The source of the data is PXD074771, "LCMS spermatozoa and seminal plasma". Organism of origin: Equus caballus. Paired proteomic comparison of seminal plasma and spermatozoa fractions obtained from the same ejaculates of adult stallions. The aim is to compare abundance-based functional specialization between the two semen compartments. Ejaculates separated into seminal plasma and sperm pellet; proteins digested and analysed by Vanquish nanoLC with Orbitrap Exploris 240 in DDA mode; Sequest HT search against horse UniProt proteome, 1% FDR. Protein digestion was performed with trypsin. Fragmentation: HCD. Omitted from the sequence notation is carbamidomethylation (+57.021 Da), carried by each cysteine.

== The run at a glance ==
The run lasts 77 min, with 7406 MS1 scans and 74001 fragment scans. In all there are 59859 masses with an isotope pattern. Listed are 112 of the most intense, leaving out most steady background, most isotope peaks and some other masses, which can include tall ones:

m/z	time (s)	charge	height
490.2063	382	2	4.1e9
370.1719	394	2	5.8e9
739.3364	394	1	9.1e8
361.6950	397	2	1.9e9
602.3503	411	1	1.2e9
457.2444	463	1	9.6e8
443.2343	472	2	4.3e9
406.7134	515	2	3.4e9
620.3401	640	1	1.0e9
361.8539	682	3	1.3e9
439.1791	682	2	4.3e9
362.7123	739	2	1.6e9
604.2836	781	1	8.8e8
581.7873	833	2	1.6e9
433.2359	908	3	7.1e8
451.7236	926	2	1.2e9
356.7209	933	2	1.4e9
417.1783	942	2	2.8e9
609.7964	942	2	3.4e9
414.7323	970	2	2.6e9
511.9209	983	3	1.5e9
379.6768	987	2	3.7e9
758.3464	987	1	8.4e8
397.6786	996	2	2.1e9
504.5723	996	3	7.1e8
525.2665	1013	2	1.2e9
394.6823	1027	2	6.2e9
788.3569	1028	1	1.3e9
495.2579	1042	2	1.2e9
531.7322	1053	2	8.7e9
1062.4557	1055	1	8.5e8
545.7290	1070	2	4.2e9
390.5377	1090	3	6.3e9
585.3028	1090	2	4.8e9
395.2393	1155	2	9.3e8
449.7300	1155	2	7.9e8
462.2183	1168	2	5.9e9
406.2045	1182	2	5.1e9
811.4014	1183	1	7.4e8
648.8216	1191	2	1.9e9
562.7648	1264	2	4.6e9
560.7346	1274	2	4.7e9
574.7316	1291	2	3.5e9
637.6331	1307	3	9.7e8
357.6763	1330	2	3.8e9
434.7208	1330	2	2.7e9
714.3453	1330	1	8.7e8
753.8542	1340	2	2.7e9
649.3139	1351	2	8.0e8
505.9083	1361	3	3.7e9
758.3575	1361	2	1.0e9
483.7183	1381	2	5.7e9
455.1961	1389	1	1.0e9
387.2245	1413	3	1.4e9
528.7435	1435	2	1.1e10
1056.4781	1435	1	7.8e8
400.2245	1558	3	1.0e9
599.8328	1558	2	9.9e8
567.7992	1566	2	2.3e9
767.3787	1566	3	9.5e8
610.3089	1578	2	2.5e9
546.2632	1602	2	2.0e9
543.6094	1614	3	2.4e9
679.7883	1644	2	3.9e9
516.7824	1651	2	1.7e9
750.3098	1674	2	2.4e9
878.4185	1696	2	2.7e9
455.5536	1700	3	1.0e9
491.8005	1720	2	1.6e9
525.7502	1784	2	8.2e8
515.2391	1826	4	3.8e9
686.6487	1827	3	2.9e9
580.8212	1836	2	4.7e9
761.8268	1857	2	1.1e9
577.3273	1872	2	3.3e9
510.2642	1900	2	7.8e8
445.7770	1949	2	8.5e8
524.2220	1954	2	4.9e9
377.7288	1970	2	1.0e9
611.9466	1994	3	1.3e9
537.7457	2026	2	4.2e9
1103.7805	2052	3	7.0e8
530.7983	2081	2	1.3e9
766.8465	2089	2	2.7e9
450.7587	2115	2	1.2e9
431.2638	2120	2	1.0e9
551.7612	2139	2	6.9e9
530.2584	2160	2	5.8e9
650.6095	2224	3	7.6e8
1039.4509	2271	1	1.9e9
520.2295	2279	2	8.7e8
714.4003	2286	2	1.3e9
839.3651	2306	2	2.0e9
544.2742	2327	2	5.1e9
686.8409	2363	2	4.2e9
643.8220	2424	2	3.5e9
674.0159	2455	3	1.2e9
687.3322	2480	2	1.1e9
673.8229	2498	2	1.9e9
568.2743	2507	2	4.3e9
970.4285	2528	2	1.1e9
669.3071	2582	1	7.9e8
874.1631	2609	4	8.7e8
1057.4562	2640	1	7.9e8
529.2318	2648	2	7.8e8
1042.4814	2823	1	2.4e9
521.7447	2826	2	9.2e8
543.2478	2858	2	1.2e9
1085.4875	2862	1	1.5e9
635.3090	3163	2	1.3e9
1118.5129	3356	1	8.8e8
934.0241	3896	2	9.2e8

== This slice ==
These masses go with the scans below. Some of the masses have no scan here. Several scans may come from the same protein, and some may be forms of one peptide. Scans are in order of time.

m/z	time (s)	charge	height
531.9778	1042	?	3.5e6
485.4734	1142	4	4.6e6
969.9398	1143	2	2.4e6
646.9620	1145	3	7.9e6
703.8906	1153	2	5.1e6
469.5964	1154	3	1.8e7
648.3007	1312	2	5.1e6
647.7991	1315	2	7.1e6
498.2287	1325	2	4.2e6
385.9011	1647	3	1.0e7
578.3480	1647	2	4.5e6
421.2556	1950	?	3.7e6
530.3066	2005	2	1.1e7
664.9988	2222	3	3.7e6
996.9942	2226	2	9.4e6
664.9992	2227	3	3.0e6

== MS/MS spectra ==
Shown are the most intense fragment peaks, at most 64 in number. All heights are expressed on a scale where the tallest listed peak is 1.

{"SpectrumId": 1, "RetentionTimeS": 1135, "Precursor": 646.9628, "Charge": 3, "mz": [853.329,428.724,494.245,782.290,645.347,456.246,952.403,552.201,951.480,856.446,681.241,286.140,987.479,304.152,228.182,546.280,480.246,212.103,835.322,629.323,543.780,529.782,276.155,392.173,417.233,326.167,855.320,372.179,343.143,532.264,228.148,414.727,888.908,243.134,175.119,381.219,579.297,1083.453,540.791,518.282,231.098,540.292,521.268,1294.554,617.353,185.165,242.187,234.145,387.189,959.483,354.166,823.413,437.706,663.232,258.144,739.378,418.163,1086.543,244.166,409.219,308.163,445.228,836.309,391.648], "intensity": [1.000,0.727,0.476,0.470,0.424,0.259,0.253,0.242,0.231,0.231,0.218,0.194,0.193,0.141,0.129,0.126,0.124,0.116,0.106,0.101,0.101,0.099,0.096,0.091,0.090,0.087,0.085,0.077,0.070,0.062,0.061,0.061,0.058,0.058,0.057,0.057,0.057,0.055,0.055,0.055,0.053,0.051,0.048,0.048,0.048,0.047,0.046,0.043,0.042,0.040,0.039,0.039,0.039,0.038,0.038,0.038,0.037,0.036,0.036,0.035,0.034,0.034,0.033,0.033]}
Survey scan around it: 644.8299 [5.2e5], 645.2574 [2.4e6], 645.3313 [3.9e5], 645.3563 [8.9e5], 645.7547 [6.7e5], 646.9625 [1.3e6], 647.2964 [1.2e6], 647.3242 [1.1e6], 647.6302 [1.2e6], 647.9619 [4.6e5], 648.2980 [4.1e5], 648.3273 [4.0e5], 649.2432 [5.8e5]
Match: ISAHHVPNMVATECGCR (99%)
From: Muellerian-inhibiting factor (F2YMM5)
Assigned peaks: y1 (175.12), int PN (212.10), int TE (231.10), a3 (244.17), int PNM (343.14), y6++ (391.65), y3 (392.17), b4 (409.22), y7-H2O++ (418.16), b8++ (428.72), int AHHV (445.23), b9++ (494.25), a5 (518.28), b10++ (543.78), b5 (546.28), y4 (552.20), b11++ (579.30), a6 (617.35), b6 (645.35), y5-H2O (663.23), y5 (681.24), y6 (782.29), y7-H2O (835.32), y7-NH3 (836.31), y7 (853.33), b8 (856.45), y8 (952.40), a9 (959.48), b9 (987.48), y9 (1083.45), b10 (1086.54), y11 (1294.55)

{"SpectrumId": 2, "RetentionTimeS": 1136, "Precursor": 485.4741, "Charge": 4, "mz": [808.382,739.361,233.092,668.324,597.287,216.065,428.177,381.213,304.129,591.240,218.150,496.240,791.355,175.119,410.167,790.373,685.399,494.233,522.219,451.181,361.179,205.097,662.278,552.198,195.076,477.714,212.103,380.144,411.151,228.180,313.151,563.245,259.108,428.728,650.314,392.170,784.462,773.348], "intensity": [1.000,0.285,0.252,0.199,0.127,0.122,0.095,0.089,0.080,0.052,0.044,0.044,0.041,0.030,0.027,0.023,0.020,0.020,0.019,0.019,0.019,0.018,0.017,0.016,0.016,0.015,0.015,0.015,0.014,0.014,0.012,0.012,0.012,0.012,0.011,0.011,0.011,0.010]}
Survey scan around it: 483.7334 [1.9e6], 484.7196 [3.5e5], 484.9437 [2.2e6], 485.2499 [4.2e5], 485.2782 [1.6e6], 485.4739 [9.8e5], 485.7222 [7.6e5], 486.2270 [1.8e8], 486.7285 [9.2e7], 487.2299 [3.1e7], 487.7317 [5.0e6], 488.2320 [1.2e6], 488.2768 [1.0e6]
The same neutral mass as scan 1, in a different charge state and at about the same time. Shared peaks include scan 1's b8++, y1, y3 and y4.
Match: ISAHHVPNMVATECGCR (90%)
From: Muellerian-inhibiting factor (F2YMM5)
Assigned peaks: y1 (175.12), y3 (392.17), b8++ (428.73), y4 (552.20)

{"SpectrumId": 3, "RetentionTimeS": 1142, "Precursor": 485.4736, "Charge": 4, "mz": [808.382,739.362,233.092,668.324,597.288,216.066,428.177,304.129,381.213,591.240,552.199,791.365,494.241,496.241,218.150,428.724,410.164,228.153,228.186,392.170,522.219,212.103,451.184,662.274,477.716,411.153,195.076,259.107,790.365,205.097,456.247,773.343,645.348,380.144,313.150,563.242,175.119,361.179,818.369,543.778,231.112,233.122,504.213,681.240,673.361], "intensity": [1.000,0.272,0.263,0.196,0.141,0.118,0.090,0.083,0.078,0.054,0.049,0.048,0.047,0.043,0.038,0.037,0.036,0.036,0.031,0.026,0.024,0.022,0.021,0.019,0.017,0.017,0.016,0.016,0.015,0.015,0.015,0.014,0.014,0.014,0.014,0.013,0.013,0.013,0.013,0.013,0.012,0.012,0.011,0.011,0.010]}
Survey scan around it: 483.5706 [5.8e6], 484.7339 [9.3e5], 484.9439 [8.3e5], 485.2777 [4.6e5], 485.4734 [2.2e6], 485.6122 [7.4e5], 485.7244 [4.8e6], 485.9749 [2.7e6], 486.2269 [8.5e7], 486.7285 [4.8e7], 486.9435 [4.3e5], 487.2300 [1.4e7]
The same neutral mass as scan 1, at another charge and at about the same time. Shared peaks include scan 1's b6, b8++, b9++, b10++, y1, y3, y4 and y5.
Match: ISAHHVPNMVATECGCR (90%)
From: Muellerian-inhibiting factor (F2YMM5)
Assigned peaks: y1 (175.12), y3 (392.17), b8++ (428.72), b9++ (494.24), b10++ (543.78), y4 (552.20), b6 (645.35), y5 (681.24)

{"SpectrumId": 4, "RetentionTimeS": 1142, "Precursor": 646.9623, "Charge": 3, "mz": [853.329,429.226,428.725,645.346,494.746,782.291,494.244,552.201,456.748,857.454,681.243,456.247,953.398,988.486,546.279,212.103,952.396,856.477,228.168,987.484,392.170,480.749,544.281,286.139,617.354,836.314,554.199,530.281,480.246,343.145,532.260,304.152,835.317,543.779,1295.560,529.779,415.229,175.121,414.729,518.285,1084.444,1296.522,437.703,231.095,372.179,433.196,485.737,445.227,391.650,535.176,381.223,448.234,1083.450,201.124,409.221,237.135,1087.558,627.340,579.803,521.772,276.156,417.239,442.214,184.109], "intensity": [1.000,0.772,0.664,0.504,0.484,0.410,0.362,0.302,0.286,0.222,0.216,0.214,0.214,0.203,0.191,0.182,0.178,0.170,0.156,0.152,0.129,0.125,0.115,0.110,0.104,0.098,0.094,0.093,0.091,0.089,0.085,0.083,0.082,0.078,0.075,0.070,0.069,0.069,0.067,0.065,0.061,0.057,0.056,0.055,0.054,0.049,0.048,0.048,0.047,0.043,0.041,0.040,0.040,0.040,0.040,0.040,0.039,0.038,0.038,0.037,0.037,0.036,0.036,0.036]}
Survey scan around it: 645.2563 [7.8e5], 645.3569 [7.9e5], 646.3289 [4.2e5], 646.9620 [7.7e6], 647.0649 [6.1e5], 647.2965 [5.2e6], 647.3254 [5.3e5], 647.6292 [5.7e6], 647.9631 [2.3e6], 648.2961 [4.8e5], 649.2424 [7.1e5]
The same neutral mass as scan 3, at another charge and at about the same time. Recurring here: that scan's b6, b8++, b9++, b10++, y1, y3, y4 and y5.
Match: ISAHHVPNMVATECGCR (99%)
From: Muellerian-inhibiting factor (F2YMM5)
Assigned peaks: y1 (175.12), int PN-CO (184.11), b2 (201.12), int PN (212.10), int TE (231.10), int HV (237.14), int PNM (343.15), a4 (381.22), y6++ (391.65), y3 (392.17), b4 (409.22), b8++ (428.73), int SAHH (433.20), int VPNM (442.21), int AHHV (445.23), int HVPN (448.23), b9-NH3++ (485.74), b9++ (494.24), a5 (518.29), y4-NH3 (535.18), b10++ (543.78), b5 (546.28), y4 (552.20), a6 (617.35), b6-H2O (627.34), b6 (645.35), y5 (681.24), y6 (782.29), y7-H2O (835.32), y7 (853.33), y8 (952.40), y8 isotope (953.40), b9 (987.48)

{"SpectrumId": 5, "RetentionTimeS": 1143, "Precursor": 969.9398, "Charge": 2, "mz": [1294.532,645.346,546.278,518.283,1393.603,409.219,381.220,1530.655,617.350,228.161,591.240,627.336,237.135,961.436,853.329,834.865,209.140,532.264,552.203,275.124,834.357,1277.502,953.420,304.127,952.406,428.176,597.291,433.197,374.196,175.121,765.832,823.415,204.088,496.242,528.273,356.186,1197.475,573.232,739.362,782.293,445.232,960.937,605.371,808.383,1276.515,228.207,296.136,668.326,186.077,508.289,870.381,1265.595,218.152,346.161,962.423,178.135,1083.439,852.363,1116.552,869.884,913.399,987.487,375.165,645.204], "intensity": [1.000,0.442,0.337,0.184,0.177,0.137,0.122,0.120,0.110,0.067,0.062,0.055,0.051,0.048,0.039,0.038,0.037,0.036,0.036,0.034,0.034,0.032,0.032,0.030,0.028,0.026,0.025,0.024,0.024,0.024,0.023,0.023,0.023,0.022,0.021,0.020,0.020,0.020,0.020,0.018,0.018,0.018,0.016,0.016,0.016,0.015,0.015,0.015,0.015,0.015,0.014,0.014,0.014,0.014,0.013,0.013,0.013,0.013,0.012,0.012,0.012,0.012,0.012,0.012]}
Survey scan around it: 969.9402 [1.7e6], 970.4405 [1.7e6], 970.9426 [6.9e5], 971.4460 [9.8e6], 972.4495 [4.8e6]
The same neutral mass as scan 4, in a different charge state and at about the same time. The peaks in common include scan 4's b5, b6, b9, y1, y4, y6, y7 and y8.
Match: ISAHHVPNMVATECGCR (99%)
From: Muellerian-inhibiting factor (F2YMM5)
Assigned peaks: y1 (175.12), int HV-CO (209.14), int HV (237.14), int HH (275.12), int SAH (296.14), int AHH (346.16), int HHV (374.20), b4 (409.22), int SAHH (433.20), int AHHV (445.23), a5 (518.28), b5-H2O (528.27), b5 (546.28), y4 (552.20), a6 (617.35), b6-H2O (627.34), b6 (645.35), y13++ (765.83), y6 (782.29), y14++ (834.36), y14++ isotope (834.87), y7 (853.33), y15++ (869.88), y15++ isotope (870.38), y16++ (913.40), y8 (952.41), precursor-H2O++ (960.94), precursor-NH3++ (961.44), b9 (987.49), y9 (1083.44), y10 (1197.48), y11-H2O (1276.52), y11-NH3 (1277.50), y11 (1294.53), y12 (1393.60), y13 (1530.66)

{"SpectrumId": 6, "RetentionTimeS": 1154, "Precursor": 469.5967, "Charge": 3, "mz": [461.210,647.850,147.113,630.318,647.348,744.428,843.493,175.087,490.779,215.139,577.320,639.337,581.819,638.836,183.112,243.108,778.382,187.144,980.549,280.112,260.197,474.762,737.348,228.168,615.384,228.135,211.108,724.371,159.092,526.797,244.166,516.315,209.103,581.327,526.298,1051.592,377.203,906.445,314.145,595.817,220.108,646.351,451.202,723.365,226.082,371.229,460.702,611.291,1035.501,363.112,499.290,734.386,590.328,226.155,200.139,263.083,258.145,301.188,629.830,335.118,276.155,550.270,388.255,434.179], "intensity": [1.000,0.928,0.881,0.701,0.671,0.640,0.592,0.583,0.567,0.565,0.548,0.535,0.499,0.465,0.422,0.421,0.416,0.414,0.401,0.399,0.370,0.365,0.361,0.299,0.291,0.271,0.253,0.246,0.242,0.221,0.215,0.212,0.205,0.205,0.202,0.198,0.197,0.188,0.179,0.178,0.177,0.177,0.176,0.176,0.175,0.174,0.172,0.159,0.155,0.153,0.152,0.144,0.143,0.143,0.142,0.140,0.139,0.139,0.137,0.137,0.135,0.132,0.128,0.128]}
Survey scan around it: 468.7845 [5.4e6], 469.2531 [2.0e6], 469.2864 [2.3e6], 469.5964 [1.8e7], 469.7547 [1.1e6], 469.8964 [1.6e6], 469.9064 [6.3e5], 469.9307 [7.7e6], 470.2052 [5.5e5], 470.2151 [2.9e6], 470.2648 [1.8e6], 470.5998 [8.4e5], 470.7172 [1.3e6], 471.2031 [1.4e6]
Match: LNQAHVEVQQLK (99%)
From: Outer dense fiber protein 2 (ODF2, A0A3Q2H439)
Assigned peaks: y1 (147.11), a2 (200.14), b2-NH3 (211.11), b2 (228.14), y2 (260.20), int NQA (314.15), y3-NH3 (371.23), y3 (388.26), int NQAH (451.20), y8++ (490.78), y4-NH3 (499.29), y4 (516.32), y9++ (526.30), y9++ isotope (526.80), y10-H2O++ (581.33), y10-NH3++ (581.82), y10++ (590.33), y5 (615.38), y11-NH3++ (638.84), y11-NH3++ isotope (639.34), y11++ (647.35), y11++ isotope (647.85), y6 (744.43), y7 (843.49), y8 (980.55), y9 (1051.59)

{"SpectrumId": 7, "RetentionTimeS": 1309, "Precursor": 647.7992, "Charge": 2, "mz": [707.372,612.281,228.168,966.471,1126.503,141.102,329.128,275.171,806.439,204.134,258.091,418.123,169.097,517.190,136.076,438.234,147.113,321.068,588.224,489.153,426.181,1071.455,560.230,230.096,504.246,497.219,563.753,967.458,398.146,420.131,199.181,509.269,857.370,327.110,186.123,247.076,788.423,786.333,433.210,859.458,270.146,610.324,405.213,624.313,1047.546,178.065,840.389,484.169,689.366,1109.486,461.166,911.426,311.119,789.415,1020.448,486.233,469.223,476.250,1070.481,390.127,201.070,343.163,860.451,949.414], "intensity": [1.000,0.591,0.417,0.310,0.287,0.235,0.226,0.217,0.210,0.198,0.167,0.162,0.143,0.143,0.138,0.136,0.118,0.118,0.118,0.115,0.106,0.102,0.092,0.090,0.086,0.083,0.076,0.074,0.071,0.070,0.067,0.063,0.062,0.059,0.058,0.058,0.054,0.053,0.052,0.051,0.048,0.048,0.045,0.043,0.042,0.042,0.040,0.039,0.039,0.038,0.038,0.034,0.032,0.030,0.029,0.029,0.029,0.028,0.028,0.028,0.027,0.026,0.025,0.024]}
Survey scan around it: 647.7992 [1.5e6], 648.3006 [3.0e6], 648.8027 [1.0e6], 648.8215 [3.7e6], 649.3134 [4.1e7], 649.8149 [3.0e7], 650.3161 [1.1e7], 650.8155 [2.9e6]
Match: APCCVPTAYAGK (99%)
From: Muellerian-inhibiting factor (F2YMM5)
Assigned peaks: Y immonium (136.08), a2 (141.10), y1 (147.11), b2 (169.10), y2-H2O (186.12), y2 (204.13), int PC-CO (230.10), int PC (258.09), int PTA (270.15), y3 (275.17), b3-H2O (311.12), int CC (321.07), b3 (329.13), int PCC (418.12), int PTAY (433.21), y4 (438.23), a4 (461.17), b4 (489.15), int PTAYA (504.25), y5 (509.27), int PCCV (517.19), a5 (560.23), y10++ (563.75), b5 (588.22), y6 (610.32), y11++ (612.28), y7-H2O (689.37), y7 (707.37), b7 (786.33), y8-H2O (788.42), y8-NH3 (789.42), y8 (806.44), b8 (857.37), y9 (966.47), y10-NH3 (1109.49), y10 (1126.50)

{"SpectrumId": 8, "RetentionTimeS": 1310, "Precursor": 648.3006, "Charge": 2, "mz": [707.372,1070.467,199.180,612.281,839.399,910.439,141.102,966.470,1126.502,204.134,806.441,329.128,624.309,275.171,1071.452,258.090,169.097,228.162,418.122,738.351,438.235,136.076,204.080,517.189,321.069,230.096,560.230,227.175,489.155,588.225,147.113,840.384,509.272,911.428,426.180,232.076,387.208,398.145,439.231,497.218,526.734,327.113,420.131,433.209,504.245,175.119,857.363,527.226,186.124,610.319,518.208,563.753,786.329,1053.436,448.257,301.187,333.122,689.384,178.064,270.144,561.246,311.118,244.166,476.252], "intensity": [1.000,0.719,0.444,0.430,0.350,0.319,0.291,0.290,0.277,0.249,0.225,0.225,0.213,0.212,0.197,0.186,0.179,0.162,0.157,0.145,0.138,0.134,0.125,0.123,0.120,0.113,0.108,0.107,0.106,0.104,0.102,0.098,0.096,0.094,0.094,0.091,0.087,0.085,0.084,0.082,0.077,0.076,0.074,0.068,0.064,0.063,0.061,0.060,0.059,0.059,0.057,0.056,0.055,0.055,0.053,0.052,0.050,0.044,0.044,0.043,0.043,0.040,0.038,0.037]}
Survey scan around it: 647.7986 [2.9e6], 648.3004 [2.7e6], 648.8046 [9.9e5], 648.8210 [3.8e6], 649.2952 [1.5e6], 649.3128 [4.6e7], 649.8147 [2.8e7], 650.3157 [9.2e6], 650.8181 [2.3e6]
Match: APCCVPTAYAGK via the M+1 peak (99%)
From: Muellerian-inhibiting factor (F2YMM5)
Assigned peaks: Y immonium (136.08), a2 (141.10), y1 (147.11), b2 (169.10), y2-H2O (186.12), y2 (204.13), int PC-CO (230.10), int PC (258.09), int PTA (270.14), y3 (275.17), b3-H2O (311.12), int CC (321.07), b3 (329.13), int PCC (418.12), int PTAY (433.21), y4 (438.24), b4 (489.16), int PTAYA (504.25), y5 (509.27), int PCCV (517.19), a5 (560.23), y10++ (563.75), b5 (588.23), y6 (610.32), y11++ (612.28), y7 (707.37), b7 (786.33), y8 (806.44), b8 (857.36), y9 (966.47), y10 (1126.50)

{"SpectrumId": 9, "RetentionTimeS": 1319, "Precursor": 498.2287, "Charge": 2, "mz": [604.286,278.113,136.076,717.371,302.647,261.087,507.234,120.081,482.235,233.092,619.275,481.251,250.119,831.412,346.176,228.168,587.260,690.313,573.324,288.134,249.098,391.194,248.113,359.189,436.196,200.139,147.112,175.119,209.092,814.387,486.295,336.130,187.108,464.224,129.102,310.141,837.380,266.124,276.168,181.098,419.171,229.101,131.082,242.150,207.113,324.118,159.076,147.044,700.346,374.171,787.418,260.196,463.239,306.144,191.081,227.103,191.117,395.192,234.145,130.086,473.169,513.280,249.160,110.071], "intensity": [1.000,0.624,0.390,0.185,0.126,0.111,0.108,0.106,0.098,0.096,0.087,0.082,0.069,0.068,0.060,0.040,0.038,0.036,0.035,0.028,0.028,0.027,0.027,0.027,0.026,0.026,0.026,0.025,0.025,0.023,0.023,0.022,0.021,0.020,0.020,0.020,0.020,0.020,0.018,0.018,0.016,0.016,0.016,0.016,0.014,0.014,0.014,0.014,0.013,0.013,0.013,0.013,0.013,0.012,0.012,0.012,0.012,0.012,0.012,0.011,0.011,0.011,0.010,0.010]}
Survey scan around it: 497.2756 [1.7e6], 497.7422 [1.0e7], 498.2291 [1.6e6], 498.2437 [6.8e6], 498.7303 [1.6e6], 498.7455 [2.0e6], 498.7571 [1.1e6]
Match: ASFAPMEDK (90%)
From: Outer dense fiber protein 2 (ODF2, A0A3Q2H439)
Assigned peaks: F immonium (120.08), y1-H2O (129.10), y1-NH3 (130.09), a2 (131.08), y1 (147.11), b2 (159.08), b3-H2O (288.13), b3 (306.14), y5++ (310.14), b6-H2O (587.26), y5 (619.28), y6 (690.31), y7 (837.38)
Apparently also in the isolation window: YNLPACTR, 2+, precursor 497.74. Ions: y1 (175.12), y2 (276.17), b2 (278.11), y3 (436.20), y4 (507.23), y5 (604.29), y6 (717.37), y7 (831.41)

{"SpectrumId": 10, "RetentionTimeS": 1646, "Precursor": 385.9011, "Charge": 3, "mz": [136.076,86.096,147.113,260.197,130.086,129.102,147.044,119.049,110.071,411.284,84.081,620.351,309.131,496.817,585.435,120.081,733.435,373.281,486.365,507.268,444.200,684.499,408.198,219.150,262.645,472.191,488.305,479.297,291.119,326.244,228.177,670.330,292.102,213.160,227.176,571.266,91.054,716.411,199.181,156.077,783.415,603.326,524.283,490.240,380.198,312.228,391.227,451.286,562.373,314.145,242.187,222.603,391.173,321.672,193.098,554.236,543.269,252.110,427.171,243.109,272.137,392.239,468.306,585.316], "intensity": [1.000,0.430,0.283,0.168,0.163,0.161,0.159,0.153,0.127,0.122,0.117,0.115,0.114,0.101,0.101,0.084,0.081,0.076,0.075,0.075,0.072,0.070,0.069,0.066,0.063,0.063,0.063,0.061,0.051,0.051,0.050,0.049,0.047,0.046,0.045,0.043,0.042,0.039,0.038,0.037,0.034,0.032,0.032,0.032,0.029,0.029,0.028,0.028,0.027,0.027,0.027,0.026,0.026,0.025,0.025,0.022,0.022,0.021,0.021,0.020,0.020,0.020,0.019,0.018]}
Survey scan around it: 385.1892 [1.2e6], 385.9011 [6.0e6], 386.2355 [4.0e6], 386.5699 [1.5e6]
Match: YGNHVVLLLK (99%)
From: Muellerian-inhibiting factor (F2YMM5)
Assigned peaks: K-NH3 immonium (84.08), L/I immonium (86.10), H immonium (110.07), y1-H2O (129.10), y1-NH3 (130.09), Y immonium (136.08), y1 (147.11), a2 (193.10), int LL-CO (199.18), int VL (213.16), int LL (227.18), y2-H2O (242.19), int NH (252.11), y2 (260.20), int GNH (309.13), int VVL (312.23), int VLL (326.24), y3 (373.28), int GNHV (408.20), y7++ (411.28), a4 (444.20), y8++ (468.31), b4 (472.19), y4 (486.37), y9-NH3++ (488.31), y9++ (496.82), a5 (543.27), b5-NH3 (554.24), b5 (571.27), y5 (585.44), b6 (670.33), y6 (684.50), b7 (783.42)

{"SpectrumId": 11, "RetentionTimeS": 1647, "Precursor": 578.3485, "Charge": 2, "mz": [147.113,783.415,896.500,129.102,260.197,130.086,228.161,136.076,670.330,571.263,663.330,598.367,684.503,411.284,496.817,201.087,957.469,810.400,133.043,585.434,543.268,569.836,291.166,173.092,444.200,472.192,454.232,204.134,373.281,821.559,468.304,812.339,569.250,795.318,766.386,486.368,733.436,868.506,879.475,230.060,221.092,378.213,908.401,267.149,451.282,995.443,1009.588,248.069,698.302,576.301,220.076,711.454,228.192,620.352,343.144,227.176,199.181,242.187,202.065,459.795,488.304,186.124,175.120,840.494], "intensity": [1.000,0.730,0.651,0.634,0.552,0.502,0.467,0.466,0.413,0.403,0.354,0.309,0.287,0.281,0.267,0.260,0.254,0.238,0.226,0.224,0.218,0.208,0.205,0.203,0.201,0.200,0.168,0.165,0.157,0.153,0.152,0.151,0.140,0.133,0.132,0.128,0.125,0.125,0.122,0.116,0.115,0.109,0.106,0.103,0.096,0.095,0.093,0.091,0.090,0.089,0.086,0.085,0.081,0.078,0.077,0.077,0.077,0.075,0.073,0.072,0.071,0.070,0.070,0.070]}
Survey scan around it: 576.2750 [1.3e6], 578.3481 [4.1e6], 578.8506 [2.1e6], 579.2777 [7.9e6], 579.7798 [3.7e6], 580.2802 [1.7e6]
Same neutral mass as scan 10, at another charge and at about the same time. Recurring here: scan 10's y2, y3, y4, y5, y6, y7++, y8++ and y9++.
Match: YGNHVVLLLK (99%)
From: Muellerian-inhibiting factor (F2YMM5)
Assigned peaks: y1-H2O (129.10), y1-NH3 (130.09), Y immonium (136.08), y1 (147.11), int LL-CO (199.18), b2 (221.09), int LL (227.18), y2-H2O (242.19), y2 (260.20), y3 (373.28), y7++ (411.28), a4 (444.20), y8-NH3++ (459.80), y8++ (468.30), b4 (472.19), y4 (486.37), y9-NH3++ (488.30), y9++ (496.82), a5 (543.27), precursor-NH3++ (569.84), b5 (571.26), y5 (585.43), b6 (670.33), y6 (684.50), b7-NH3 (766.39), b7 (783.42), y7 (821.56), a8 (868.51), b8-NH3 (879.48), b8 (896.50), b9 (1009.59)
Apparently also in the isolation window: AEFFSSENVK, 2+, precursor 579.28. Ions: b2 (201.09), y5 (576.30), y6 (663.33), y7 (810.40), y8 (957.47)

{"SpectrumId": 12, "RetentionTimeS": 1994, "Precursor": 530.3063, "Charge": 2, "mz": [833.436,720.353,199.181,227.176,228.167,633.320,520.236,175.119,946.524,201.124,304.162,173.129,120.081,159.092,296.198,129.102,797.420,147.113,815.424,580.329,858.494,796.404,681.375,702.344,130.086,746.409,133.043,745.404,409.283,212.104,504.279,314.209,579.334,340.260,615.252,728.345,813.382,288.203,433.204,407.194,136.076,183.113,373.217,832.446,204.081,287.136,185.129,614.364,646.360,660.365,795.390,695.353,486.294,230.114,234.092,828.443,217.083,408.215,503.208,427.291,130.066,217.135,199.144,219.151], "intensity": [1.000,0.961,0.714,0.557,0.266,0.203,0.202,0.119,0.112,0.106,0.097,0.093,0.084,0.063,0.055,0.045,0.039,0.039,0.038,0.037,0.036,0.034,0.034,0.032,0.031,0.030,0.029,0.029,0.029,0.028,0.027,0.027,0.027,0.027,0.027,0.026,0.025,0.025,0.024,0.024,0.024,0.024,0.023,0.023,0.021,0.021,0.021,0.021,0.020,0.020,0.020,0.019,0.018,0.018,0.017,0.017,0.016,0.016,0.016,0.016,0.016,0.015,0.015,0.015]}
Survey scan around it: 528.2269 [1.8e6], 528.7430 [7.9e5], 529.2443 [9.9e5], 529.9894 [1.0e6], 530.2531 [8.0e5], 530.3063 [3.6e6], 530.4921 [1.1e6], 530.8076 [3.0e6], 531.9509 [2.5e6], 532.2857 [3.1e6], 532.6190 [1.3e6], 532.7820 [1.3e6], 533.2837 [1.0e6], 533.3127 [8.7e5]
Match: LLISLSEER (99%)
From: Muellerian-inhibiting factor (F2YMM5)
Assigned peaks: int IS-CO (173.13), y1 (175.12), int IS-H2O (183.11), a2 (199.18), int IS (201.12), int SE (217.08), b2 (227.18), y2-NH3 (287.14), int LIS-H2O (296.20), y2 (304.16), int LIS (314.21), b3 (340.26), y7-H2O++ (408.22), b4-H2O (409.28), b4 (427.29), y3 (433.20), y4-NH3 (503.21), y4 (520.24), y5 (633.32), y6-H2O (702.34), y6 (720.35), y7-H2O (815.42), y7 (833.44), y8 (946.52)

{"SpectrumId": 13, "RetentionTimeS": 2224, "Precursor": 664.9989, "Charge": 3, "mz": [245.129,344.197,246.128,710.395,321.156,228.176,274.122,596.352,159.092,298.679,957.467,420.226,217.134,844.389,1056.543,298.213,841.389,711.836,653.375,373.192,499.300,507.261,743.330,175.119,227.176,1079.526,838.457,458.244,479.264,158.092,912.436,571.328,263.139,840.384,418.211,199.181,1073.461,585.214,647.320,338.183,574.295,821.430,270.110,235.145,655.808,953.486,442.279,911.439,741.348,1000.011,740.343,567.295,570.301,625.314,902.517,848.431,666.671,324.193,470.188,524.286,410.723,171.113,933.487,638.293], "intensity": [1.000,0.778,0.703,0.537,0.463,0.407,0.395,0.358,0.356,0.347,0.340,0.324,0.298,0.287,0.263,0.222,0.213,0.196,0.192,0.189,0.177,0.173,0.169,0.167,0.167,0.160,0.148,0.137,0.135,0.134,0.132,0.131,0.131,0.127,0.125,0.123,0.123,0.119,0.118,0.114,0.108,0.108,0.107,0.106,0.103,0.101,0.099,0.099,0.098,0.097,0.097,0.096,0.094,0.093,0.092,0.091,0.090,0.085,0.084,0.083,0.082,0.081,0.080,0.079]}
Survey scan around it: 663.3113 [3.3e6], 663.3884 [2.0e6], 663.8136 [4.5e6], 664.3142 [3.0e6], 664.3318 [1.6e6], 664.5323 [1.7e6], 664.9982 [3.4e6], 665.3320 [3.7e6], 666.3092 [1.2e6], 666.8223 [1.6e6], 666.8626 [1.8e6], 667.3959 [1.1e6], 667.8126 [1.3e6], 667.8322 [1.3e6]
Match: LLALCPGDAEDQGGPGGPLR (98%)
From: Muellerian-inhibiting factor (F2YMM5)
Assigned peaks: y1-NH3 (158.09), y1 (175.12), a2 (199.18), b2 (227.18), int PGD (270.11), b3 (298.21), y6++ (298.68), y4 (442.28), int LALC (458.24), int PGDAE (470.19), y5 (499.30), b5 (571.33), int PGDAED (585.21), y6 (596.35), y7 (653.38), y8 (710.40), y15++ (711.84), y9-NH3 (821.43), y9 (838.46), y10 (953.49)

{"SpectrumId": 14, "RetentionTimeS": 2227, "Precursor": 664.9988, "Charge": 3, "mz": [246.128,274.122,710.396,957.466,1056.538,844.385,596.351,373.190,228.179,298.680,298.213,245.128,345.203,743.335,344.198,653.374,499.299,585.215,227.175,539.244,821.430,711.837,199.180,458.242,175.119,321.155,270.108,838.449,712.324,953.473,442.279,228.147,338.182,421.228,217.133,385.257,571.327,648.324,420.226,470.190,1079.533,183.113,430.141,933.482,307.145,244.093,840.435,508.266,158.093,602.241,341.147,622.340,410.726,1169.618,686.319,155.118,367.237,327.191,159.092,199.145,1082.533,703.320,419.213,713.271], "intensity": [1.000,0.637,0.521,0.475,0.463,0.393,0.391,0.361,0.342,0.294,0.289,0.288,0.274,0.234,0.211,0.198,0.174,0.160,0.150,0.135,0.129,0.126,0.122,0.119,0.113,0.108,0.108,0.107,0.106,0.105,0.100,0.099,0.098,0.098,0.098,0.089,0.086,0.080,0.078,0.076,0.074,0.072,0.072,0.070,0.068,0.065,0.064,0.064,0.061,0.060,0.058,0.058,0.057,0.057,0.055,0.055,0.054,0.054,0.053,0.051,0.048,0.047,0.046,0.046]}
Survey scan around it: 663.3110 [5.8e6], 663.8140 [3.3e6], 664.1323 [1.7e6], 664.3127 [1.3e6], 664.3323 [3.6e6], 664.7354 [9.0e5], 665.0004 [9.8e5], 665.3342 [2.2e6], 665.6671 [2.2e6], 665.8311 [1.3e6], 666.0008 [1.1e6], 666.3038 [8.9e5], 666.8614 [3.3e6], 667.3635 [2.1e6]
Same precursor as scan 13 and at about the same time. Shared peaks include scan 13's y5, y6, y6++, y7, y8, y9, y10 and y15++.
Match: LLALCPGDAEDQGGPGGPLR (99%)
From: Muellerian-inhibiting factor (F2YMM5)
Assigned peaks: y1-NH3 (158.09), y1 (175.12), a2 (199.18), b2 (227.18), int GDA (244.09), int PGD (270.11), b3 (298.21), y6++ (298.68), y7++ (327.19), int PGDA (341.15), y3 (385.26), int CPGD (430.14), y4 (442.28), int LALC (458.24), int PGDAE (470.19), y5 (499.30), b5 (571.33), int PGDAED (585.22), y6 (596.35), y7 (653.37), y15-NH3++ (703.32), y8 (710.40), y15++ (711.84), y9-NH3 (821.43), y9 (838.45), b8 (840.44), y10 (953.47), y11 (1082.53)

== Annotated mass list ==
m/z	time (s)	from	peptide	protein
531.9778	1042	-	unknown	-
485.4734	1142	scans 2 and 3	ISAHHVPNMVATECGCR	Muellerian-inhibiting factor (F2YMM5)
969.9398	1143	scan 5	ISAHHVPNMVATECGCR	Muellerian-inhibiting factor (F2YMM5)
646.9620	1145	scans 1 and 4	ISAHHVPNMVATECGCR	Muellerian-inhibiting factor (F2YMM5)
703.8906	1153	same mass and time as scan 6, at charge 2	LNQAHVEVQQLK	ODF2
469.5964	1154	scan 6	LNQAHVEVQQLK	ODF2
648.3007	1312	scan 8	APCCVPTAYAGK via the M+1 peak	Muellerian-inhibiting factor (F2YMM5)
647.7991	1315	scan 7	APCCVPTAYAGK	Muellerian-inhibiting factor (F2YMM5)
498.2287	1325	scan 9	ASFAPMEDK	ODF2
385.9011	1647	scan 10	YGNHVVLLLK	Muellerian-inhibiting factor (F2YMM5)
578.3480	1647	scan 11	YGNHVVLLLK	Muellerian-inhibiting factor (F2YMM5)
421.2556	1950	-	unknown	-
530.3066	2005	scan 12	LLISLSEER	Muellerian-inhibiting factor (F2YMM5)
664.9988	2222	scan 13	LLALCPGDAEDQGGPGGPLR	Muellerian-inhibiting factor (F2YMM5)
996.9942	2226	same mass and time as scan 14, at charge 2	LLALCPGDAEDQGGPGGPLR	Muellerian-inhibiting factor (F2YMM5)
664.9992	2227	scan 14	LLALCPGDAEDQGGPGGPLR	Muellerian-inhibiting factor (F2YMM5)

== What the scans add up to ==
- Scans 1, 2, 3, 4, 5, 7, 8, 10, 11, 12, 13 and 14: 5 peptides of Muellerian-inhibiting factor (F2YMM5). These scans cover residues 417-436, 516-525 and 536-573 of its 573 residues.
- Scans 6 and 9: 2 peptides of Outer dense fiber protein 2 (ODF2, A0A3Q2H439). These scans cover residues 596-616 of its 912 residues.